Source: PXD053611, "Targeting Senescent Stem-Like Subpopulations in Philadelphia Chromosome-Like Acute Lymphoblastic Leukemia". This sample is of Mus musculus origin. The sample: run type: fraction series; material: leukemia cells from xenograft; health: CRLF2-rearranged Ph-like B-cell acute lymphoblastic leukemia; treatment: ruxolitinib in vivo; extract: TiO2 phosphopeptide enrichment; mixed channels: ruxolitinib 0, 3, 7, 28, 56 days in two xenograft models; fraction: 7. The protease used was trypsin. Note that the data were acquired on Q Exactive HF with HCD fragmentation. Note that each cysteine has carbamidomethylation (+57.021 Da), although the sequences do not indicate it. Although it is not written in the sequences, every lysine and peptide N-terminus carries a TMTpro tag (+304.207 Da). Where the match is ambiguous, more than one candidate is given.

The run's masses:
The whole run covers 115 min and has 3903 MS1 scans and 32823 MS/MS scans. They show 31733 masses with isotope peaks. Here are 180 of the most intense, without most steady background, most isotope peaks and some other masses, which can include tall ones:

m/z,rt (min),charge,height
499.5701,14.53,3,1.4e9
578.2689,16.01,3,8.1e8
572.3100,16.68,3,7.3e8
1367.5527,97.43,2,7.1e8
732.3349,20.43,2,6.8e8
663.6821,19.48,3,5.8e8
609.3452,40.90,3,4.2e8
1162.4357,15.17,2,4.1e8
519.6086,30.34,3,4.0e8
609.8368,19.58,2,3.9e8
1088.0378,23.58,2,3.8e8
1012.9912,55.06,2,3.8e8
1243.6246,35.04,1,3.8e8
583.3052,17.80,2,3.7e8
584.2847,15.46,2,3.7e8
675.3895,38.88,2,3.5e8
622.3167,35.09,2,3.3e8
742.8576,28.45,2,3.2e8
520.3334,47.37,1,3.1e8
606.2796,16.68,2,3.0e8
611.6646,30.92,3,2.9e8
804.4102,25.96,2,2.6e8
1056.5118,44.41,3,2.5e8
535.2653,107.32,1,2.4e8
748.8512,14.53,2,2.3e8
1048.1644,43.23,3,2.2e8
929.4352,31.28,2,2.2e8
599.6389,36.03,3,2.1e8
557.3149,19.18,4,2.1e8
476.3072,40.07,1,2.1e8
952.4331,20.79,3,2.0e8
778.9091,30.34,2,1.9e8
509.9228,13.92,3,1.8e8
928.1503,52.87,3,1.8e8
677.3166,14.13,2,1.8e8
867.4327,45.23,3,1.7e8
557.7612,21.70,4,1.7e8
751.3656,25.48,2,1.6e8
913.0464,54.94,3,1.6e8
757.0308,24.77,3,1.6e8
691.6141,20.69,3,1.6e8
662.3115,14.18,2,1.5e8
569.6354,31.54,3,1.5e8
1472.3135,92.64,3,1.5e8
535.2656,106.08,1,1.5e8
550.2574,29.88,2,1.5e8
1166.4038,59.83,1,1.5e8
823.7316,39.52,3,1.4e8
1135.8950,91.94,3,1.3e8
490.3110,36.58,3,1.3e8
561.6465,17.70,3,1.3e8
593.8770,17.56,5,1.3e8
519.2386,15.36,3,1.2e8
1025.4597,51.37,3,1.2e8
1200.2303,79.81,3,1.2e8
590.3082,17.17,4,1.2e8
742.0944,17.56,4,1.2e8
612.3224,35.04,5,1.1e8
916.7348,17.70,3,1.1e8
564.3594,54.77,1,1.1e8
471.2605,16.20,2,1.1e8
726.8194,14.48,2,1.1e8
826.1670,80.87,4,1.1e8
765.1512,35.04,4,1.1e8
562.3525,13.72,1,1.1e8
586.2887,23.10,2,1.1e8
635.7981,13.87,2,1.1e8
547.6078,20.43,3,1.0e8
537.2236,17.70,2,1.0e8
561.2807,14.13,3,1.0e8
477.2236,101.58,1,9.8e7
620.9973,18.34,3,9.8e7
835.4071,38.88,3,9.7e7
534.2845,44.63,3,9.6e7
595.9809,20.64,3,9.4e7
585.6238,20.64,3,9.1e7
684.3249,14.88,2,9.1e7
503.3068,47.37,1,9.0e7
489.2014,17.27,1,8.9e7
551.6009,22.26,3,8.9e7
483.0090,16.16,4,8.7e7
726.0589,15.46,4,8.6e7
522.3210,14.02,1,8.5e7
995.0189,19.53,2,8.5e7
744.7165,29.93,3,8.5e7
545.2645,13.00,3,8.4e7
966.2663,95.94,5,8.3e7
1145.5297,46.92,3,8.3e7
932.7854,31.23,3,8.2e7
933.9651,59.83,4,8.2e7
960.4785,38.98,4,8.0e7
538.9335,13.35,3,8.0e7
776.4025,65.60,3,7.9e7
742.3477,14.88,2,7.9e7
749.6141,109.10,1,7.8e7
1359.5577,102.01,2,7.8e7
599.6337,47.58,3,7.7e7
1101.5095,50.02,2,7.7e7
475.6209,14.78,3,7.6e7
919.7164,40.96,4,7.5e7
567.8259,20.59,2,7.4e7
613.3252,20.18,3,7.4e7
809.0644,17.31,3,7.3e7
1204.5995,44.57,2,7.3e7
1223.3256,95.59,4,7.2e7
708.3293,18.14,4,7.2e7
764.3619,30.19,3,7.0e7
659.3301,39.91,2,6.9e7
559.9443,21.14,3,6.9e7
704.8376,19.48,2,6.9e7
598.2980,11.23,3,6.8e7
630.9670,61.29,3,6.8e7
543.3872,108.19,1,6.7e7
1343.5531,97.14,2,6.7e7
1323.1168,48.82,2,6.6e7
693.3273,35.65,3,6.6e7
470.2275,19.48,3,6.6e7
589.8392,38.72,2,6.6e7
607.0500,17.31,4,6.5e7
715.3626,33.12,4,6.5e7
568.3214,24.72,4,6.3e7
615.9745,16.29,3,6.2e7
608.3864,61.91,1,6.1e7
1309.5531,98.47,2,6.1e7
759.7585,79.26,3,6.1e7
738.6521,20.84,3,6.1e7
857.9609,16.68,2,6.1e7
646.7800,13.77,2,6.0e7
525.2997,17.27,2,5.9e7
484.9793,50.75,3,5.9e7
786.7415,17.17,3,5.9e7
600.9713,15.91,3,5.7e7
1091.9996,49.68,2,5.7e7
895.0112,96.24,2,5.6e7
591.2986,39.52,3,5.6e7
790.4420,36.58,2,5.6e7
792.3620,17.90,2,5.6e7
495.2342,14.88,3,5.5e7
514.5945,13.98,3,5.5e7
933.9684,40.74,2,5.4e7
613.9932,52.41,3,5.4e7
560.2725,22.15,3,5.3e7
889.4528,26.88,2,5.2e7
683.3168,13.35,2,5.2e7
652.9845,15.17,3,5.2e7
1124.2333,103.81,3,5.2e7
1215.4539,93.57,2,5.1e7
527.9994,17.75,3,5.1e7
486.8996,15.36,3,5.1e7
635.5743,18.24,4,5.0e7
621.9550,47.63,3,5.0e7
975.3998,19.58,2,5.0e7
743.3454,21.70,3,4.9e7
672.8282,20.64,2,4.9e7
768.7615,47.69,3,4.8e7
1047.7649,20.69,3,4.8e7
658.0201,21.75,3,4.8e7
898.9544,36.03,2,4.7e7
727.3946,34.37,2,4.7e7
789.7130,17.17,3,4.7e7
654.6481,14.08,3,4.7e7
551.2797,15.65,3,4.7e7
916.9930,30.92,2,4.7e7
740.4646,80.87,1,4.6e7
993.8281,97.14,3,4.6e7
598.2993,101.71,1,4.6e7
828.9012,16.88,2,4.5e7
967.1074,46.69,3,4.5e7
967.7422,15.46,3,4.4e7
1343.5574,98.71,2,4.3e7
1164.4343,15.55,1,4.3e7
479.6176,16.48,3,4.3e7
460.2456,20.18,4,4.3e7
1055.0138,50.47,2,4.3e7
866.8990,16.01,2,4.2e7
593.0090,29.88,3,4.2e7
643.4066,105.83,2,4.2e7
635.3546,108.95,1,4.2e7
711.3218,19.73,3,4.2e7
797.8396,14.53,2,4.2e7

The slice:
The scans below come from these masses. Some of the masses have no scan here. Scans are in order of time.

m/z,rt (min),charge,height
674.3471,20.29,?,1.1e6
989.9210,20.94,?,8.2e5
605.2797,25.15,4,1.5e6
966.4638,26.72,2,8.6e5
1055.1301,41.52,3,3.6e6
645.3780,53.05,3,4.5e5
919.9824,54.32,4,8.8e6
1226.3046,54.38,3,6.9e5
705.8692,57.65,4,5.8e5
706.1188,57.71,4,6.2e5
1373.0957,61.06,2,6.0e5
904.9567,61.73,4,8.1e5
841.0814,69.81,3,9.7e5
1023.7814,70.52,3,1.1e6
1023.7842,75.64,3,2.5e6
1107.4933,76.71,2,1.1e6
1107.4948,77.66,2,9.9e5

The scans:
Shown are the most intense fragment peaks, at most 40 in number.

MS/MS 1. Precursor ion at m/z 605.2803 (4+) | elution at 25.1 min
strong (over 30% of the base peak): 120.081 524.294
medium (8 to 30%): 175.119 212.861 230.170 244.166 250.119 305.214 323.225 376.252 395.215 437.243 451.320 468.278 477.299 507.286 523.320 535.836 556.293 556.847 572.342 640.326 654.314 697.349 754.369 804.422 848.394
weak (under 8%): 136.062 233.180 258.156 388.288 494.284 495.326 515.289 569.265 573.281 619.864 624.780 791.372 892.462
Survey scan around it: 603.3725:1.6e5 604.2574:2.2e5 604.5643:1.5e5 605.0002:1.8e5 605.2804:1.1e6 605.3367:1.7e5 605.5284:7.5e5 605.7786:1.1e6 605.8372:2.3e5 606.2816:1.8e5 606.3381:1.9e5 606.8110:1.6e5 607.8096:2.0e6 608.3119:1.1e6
Interpretation: YGDGGSTFQSTTGHCVHM[+15.9949]R
Reliability: 0.90
Fragment matches: 120.081 [imm F]; 175.119 [y1]; 258.156 [y2-CH4SO]; 305.214 [cleaved tag]; 395.215 [y3-CH4SO]; 468.278 [b1]; 494.284 [y4-CH4SO]; 507.286 [b2-H2O]; 640.326 [b3]; 654.314 [y5-CH4SO]; 697.349 [b4]; 754.369 [b5]; 791.372 [y6-CH4SO]; 848.394 [y7-CH4SO]

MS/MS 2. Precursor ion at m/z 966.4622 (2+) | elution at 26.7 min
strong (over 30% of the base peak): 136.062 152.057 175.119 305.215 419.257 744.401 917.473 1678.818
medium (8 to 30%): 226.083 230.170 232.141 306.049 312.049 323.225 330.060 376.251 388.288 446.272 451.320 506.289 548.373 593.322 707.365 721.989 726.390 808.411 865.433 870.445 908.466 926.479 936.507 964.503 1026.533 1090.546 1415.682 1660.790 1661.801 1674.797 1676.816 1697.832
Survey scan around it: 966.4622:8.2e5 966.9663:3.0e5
Interpretation: NSSNTGVGS[+79.9663]PSNTIGR
Reliability: 0.99
Fragment matches: 175.119 [y1]; 232.141 [y2]; 305.215 [cleaved tag]; 419.257 [b1]; 446.272 [y4]; 506.289 [b2]; 593.322 [b3]; 707.365 [b4]; 726.390 [y7-H2O]; 744.401 [y7]; 808.411 [b5]; 865.433 [b6]; 870.445 [y9-H3PO4]; 917.473 [parent-H3PO4 2+]; 936.507 [a7]; 964.503 [b7]; 1026.533 [y11-H3PO4]; 1090.546 [b9-H3PO4]; 1415.682 [y15-H3PO4]

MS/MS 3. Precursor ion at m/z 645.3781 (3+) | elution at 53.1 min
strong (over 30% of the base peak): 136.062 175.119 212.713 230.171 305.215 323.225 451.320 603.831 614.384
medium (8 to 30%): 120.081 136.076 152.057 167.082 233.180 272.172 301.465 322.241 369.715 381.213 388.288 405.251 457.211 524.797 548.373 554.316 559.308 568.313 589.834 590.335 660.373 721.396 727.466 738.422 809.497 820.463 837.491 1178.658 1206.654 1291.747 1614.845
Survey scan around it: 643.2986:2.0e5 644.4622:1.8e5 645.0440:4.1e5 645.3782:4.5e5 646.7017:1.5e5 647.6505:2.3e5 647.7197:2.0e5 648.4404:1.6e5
Interpretation: RYNVPNSAIYK selected as M+1
Reliability: 0.99
Fragment matches: 136.076 [imm Y]; 305.215 [cleaved tag]; 369.715 [b3 2+]; 451.320 [y1]; 524.797 [b6 2+]; 559.308 [b7-H2O 2+]; 568.313 [b7 2+]; 603.831 [b8 2+]; 614.384 [y2]; 660.373 [b9 2+]; 721.396 [b3-NH3]; 727.466 [y3]; 738.422 [b3]; 809.497 [a4]; 820.463 [b4-NH3]; 837.491 [b4]; 1178.658 [a8]; 1206.654 [b8]

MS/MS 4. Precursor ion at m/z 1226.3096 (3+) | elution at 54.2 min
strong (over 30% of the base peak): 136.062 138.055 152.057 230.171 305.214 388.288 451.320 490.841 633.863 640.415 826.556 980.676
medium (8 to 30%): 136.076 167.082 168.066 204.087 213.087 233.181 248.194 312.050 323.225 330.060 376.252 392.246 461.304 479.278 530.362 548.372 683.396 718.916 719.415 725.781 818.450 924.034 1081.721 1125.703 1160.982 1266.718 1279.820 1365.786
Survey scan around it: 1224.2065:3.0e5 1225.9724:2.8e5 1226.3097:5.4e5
Interpretation: SSPKEEVAS[+79.9663]EPEEAAS[+79.9663]PTTPKK selected as M+1
Reliability: 0.90
Fragment matches: 305.214 [cleaved tag]; 392.246 [b1]; 451.320 [y1]; 479.278 [b2]; 490.841 [y3 2+]; 633.863 [b6 2+]; 640.415 [y6 2+]; 683.396 [b7 2+]; 718.916 [b8 2+]; 719.415 [b8 2+ isotope]; 980.676 [y3]; 1081.721 [y4]; 1266.718 [b6]; 1279.820 [y6]; 1365.786 [b7]

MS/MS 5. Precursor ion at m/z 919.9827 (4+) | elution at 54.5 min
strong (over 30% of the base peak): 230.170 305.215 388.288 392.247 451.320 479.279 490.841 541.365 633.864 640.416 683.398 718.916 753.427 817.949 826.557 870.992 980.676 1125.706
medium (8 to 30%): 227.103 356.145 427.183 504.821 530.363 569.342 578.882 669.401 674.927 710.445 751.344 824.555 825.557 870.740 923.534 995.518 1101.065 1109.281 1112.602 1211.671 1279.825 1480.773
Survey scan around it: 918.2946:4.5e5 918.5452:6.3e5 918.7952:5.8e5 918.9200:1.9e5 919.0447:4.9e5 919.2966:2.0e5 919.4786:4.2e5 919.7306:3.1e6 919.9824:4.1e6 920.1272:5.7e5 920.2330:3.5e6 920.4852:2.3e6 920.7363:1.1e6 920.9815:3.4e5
Interpretation: SSPKEEVAS[+79.9663]EPEEAAS[+79.9663]PTTPKK selected as M+1
Reliability: 0.99
Fragment matches: 227.103 [int EP]; 305.215 [cleaved tag]; 356.145 [int EPE]; 392.247 [b1]; 427.183 [int PEEA]; 451.320 [y1]; 479.279 [b2]; 490.841 [y3 2+]; 504.821 [b4 2+]; 530.363 [int PK]; 541.365 [y4 2+]; 569.342 [b5 2+]; 633.864 [b6 2+]; 640.416 [y6 2+]; 674.927 [y7-H3PO4 2+]; 683.398 [b7 2+]; 710.445 [y8-H3PO4 2+]; 718.916 [b8 2+]; 753.427 [b9-H3PO4 2+]; 817.949 [b10-H3PO4 2+]; 923.534 [y12-H3PO4 2+]; 980.676 [y3]; 995.518 [b13-H3PO4 2+]; 1279.825 [y6]

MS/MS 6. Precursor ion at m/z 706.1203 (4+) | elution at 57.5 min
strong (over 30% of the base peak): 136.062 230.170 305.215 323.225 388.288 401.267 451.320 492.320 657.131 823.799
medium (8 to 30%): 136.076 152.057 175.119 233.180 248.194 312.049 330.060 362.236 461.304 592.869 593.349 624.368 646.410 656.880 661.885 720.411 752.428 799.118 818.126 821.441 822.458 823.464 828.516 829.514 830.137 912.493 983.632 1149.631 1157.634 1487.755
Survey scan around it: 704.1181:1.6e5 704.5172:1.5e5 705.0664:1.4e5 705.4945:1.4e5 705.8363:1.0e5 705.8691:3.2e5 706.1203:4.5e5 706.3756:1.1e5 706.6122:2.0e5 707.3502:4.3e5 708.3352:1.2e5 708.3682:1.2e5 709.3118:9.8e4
Interpretation: GVYQKAS[+79.9663]DSDLS[+79.9663]PPRK selected as M+1
Reliability: 0.95
Fragment matches: 136.076 [imm Y]; 305.215 [cleaved tag]; 362.236 [b1]; 401.267 [y4 2+]; 451.320 [y1]; 461.304 [b2]; 492.320 [y6-H3PO4 2+]; 592.869 [b5 2+]; 593.349 [y8-H3PO4 2+]; 624.368 [b3]; 720.411 [b8-H3PO4 2+]; 752.428 [b4]; 821.441 [b10-H3PO4 2+]; 983.632 [y6-H3PO4]

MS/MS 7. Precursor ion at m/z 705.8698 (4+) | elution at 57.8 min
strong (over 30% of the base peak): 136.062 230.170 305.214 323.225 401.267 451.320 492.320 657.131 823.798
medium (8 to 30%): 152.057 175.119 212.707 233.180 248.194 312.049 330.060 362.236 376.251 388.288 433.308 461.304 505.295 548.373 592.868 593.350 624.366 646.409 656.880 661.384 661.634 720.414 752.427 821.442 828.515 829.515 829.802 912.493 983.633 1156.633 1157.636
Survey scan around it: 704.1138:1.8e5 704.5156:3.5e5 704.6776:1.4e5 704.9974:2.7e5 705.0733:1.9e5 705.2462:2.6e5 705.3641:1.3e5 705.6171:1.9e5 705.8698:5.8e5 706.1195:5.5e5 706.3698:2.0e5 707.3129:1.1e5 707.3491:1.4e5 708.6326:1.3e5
Interpretation: GVYQKAS[+79.9663]DSDLS[+79.9663]PPRK
Reliability: 0.98
Fragment matches: 305.214 [cleaved tag]; 362.236 [b1]; 401.267 [y4 2+]; 433.308 [a2]; 451.320 [y1]; 461.304 [b2]; 492.320 [y6-H3PO4 2+]; 592.868 [b5 2+]; 593.350 [y8-H3PO4 2+]; 624.366 [b3]; 720.414 [b8-H3PO4 2+]; 752.427 [b4]; 821.442 [b10-H3PO4 2+]; 983.633 [y6-H3PO4]

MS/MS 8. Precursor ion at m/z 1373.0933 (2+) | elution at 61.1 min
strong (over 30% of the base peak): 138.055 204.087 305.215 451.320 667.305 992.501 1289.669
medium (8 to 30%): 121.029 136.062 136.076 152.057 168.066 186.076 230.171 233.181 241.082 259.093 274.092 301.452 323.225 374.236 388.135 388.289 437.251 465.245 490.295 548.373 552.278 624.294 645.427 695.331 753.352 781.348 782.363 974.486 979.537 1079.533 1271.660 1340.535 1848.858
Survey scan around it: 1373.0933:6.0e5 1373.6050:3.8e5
Interpretation: CSDNS[+79.9663]SYEEPLSPISASSSTSR
Reliability: 0.40
Other candidates: CSDNSS[+79.9663]YEEPLSPISASSSTSR, probability 0.35; CSDNSSY[+79.9663]EEPLSPISASSSTSR, probability 0.15
The peaks do not settle the modification site.
Fragment matches (top candidate): 136.076 [imm Y]; 305.215 [cleaved tag]; 437.251 [a1]; 465.245 [b1]; 552.278 [b2]; 624.294 [y6]; 667.305 [b3]; 695.331 [y7]; 753.352 [a4]; 781.348 [b4]; 782.363 [y8]; 974.486 [y10-H2O]; 992.501 [y10]; 1079.533 [y11]; 1271.660 [y13-H2O]; 1289.669 [y13]

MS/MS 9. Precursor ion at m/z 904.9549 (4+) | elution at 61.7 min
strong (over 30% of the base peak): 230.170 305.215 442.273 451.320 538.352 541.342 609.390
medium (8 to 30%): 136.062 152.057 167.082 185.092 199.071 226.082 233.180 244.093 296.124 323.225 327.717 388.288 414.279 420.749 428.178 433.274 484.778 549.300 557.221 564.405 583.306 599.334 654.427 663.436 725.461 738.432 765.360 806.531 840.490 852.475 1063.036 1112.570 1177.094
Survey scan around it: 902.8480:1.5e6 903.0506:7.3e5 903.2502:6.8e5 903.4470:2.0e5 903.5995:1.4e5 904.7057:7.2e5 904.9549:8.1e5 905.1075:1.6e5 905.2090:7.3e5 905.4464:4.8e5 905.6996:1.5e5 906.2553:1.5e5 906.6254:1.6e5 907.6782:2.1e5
Interpretation: unidentified

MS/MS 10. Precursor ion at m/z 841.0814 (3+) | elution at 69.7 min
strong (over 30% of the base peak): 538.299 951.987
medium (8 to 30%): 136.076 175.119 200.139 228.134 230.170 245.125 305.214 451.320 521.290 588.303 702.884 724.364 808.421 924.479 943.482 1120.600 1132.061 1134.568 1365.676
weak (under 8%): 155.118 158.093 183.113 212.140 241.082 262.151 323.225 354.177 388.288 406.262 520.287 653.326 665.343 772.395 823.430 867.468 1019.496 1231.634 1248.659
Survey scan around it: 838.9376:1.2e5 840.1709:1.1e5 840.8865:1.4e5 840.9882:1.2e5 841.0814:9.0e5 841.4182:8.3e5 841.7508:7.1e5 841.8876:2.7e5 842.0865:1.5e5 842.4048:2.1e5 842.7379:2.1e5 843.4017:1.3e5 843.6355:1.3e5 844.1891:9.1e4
Interpretation: TDGSIS[+79.9663]GDRQPVTVADYISR
Reliability: 0.95
Fragment matches: 136.076 [imm Y]; 158.093 [y1-NH3]; 175.119 [y1]; 245.125 [y2-NH3]; 262.151 [y2]; 305.214 [cleaved tag]; 406.262 [b1]; 520.287 [y4-H2O]; 521.290 [b2]; 538.299 [y4]; 588.303 [b9-H3PO4 2+]; 653.326 [y5]; 665.343 [b4]; 702.884 [y12 2+]; 724.364 [y6]; 808.421 [parent-H3PO4 3+]; 823.430 [y7]; 924.479 [y8]; 943.482 [b16-H3PO4 2+]; 951.987 [y18-H3PO4 2+]; 1019.496 [b8-H3PO4]; 1120.600 [y10]; 1231.634 [y11-NH3]; 1248.659 [y11]

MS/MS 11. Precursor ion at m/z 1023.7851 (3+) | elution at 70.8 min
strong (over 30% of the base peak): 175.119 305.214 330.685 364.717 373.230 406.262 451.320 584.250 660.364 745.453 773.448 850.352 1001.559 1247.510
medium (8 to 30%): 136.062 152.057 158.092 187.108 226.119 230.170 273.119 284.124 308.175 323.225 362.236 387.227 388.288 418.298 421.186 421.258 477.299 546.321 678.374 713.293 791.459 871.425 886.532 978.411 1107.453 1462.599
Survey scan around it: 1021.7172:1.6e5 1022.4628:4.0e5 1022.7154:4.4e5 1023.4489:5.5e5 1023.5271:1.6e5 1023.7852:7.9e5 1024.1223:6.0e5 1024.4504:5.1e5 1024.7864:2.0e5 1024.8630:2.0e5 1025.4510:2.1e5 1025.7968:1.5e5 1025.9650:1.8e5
Interpretation: TAS[+79.9663]NIIDVSAADSQGM[+15.9949]EQHEYMDR selected as M+1
Reliability: 0.99
Fragment matches: 158.092 [y1-NH3]; 175.119 [y1]; 187.108 [int VS]; 273.119 [y2-NH3]; 305.214 [cleaved tag]; 406.262 [b1]; 421.186 [y3]; 477.299 [b2]; 546.321 [b3-H3PO4]; 584.250 [y4]; 660.364 [b4-H3PO4]; 713.293 [y5]; 773.448 [b5-H3PO4]; 850.352 [y6]; 871.425 [b5]; 886.532 [b6-H3PO4]; 978.411 [y7]; 1001.559 [b7-H3PO4]; 1107.453 [y8]; 1247.510 [y10-CH4SO]; 1462.599 [y12-CH4SO]

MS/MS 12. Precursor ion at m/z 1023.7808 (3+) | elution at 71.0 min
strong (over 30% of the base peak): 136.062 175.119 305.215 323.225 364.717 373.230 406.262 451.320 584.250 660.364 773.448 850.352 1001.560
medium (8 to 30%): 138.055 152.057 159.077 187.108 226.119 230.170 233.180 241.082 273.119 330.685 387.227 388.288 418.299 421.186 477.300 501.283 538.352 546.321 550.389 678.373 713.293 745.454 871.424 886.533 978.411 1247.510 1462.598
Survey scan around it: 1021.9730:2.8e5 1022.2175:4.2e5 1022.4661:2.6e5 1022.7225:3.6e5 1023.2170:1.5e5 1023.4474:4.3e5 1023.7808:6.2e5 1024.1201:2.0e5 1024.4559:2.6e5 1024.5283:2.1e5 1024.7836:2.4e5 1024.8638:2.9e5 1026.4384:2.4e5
Interpretation: TAS[+79.9663]NIIDVSAADSQGM[+15.9949]EQHEYMDR selected as M+1
Reliability: 0.90
Other candidates: TAS[+79.9663]NIIDVSAADSQ[+0.9840]GM[+15.9949]EQHEYMDR, probability 0.05
The extra dalton could be deamidation or an isotope peak.
Fragment matches (top candidate): 159.077 [int SA]; 175.119 [y1]; 187.108 [int VS]; 273.119 [y2-NH3]; 305.215 [cleaved tag]; 406.262 [b1]; 421.186 [y3]; 477.300 [b2]; 546.321 [b3-H3PO4]; 584.250 [y4]; 660.364 [b4-H3PO4]; 713.293 [y5]; 773.448 [b5-H3PO4]; 850.352 [y6]; 871.424 [b5]; 886.533 [b6-H3PO4]; 978.411 [y7]; 1001.560 [b7-H3PO4]; 1247.510 [y10-CH4SO]; 1462.598 [y12-CH4SO]

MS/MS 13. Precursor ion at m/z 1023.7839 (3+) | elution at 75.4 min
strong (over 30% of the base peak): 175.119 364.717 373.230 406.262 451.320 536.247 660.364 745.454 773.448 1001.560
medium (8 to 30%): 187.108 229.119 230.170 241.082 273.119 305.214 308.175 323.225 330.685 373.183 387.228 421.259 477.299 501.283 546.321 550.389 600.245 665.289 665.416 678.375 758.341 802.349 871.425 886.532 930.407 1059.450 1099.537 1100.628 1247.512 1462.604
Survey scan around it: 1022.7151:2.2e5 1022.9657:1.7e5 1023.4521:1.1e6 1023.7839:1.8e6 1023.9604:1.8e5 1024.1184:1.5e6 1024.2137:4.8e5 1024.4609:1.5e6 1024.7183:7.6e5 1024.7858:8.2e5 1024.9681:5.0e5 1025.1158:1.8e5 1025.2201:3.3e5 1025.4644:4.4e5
Interpretation: TAS[+79.9663]NIIDVSAADSQGMEQHEYM[+15.9949]DR selected as M+1
Reliability: 0.80
Other candidates: TAS[+79.9663]NIIDVSAADSQGM[+15.9949]EQHEYMDR selected as M+1, probability 0.10
The peaks do not settle the modification site.
Fragment matches (top candidate): 175.119 [y1]; 187.108 [int VS]; 229.119 [int ID]; 273.119 [y2-NH3]; 305.214 [cleaved tag]; 373.183 [y3-CH4SO]; 406.262 [b1]; 477.299 [b2]; 536.247 [y4-CH4SO]; 546.321 [b3-H3PO4]; 600.245 [y4]; 660.364 [b4-H3PO4]; 665.289 [y5-CH4SO]; 758.341 [b4]; 773.448 [b5-H3PO4]; 802.349 [y6-CH4SO]; 871.425 [b5]; 886.532 [b6-H3PO4]; 930.407 [y7-CH4SO]; 1001.560 [b7-H3PO4]; 1059.450 [y8-CH4SO]; 1099.537 [b7]; 1100.628 [b8-H3PO4]; 1247.512 [y10-CH4SO]; 1462.604 [y12-CH4SO]

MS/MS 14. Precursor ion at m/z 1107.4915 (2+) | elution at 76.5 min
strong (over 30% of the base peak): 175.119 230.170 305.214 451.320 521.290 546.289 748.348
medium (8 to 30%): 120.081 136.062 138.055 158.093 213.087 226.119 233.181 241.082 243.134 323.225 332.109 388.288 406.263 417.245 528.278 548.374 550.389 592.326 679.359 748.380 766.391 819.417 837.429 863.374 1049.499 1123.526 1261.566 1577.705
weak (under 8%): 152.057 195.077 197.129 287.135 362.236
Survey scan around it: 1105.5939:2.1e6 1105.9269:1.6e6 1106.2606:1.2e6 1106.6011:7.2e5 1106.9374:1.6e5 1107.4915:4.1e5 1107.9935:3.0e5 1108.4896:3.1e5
Interpretation: TDASSASS[+79.9663]FLDSDELER
Reliability: 0.55
Other candidates: TDASSAS[+79.9663]SFLDSDELER, probability 0.40
The peaks do not settle the modification site.
Fragment matches (top candidate): 120.081 [imm F]; 158.093 [y1-NH3]; 175.119 [y1]; 243.134 [int EL]; 287.135 [y2-NH3]; 305.214 [cleaved tag]; 332.109 [int SDE]; 406.263 [b1]; 417.245 [y3]; 521.290 [b2]; 528.278 [y4-H2O]; 546.289 [y4]; 592.326 [b3]; 679.359 [b4]; 748.348 [y6]; 748.380 [b5-H2O]; 766.391 [b5]; 819.417 [b6-H2O]; 837.429 [b6]; 863.374 [y7]; 1123.526 [y9]

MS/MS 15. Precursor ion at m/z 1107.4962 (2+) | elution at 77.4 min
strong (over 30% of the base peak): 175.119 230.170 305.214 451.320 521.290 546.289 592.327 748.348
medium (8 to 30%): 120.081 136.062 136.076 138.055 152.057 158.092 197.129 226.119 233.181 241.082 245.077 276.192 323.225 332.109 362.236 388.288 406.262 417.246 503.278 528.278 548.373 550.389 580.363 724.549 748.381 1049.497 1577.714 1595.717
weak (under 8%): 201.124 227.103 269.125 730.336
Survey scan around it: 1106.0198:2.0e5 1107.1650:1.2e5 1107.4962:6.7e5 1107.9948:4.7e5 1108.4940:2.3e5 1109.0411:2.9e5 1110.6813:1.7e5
Interpretation: TDASS[+79.9663]ASSFLDSDELER
Reliability: 0.35
Other candidates: TDAS[+79.9663]SASSFLDSDELER, probability 0.30; TDASSAS[+79.9663]SFLDSDELER, probability 0.15; TDASSASS[+79.9663]FLDSDELER, probability 0.10
The peaks do not settle the modification site.
Fragment matches (top candidate): 120.081 [imm F]; 158.092 [y1-NH3]; 175.119 [y1]; 245.077 [int DE]; 305.214 [cleaved tag]; 332.109 [int SDE]; 406.262 [b1]; 417.246 [y3]; 503.278 [b2-H2O]; 521.290 [b2]; 528.278 [y4-H2O]; 546.289 [y4]; 592.327 [b3]; 730.336 [y6-H2O]; 748.348 [y6]; 748.381 [b5-H3PO4]; 1595.717 [y15-H3PO4]

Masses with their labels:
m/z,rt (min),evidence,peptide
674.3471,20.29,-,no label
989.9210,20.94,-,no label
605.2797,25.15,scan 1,YGDGGSTFQSTTGHCVHM[+15.9949]R
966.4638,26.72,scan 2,NSSNTGVGS[+79.9663]PSNTIGR
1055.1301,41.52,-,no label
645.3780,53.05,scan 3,RYNVPNSAIYK selected as M+1
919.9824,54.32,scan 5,SSPKEEVAS[+79.9663]EPEEAAS[+79.9663]PTTPKK selected as M+1
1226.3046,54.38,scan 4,SSPKEEVAS[+79.9663]EPEEAAS[+79.9663]PTTPKK selected as M+1
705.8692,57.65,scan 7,GVYQKAS[+79.9663]DSDLS[+79.9663]PPRK
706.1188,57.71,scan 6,GVYQKAS[+79.9663]DSDLS[+79.9663]PPRK selected as M+1
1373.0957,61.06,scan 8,CSDNS[+79.9663]SYEEPLSPISASSSTSR (site uncertain)
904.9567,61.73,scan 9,no label
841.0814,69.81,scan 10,TDGSIS[+79.9663]GDRQPVTVADYISR
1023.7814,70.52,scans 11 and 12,TAS[+79.9663]NIIDVSAADSQGM[+15.9949]EQHEYMDR selected as M+1
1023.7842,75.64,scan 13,TAS[+79.9663]NIIDVSAADSQGMEQHEYM[+15.9949]DR selected as M+1 (site uncertain)
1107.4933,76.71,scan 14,TDASSASS[+79.9663]FLDSDELER (site uncertain)
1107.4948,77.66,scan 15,TDASS[+79.9663]ASSFLDSDELER (site uncertain)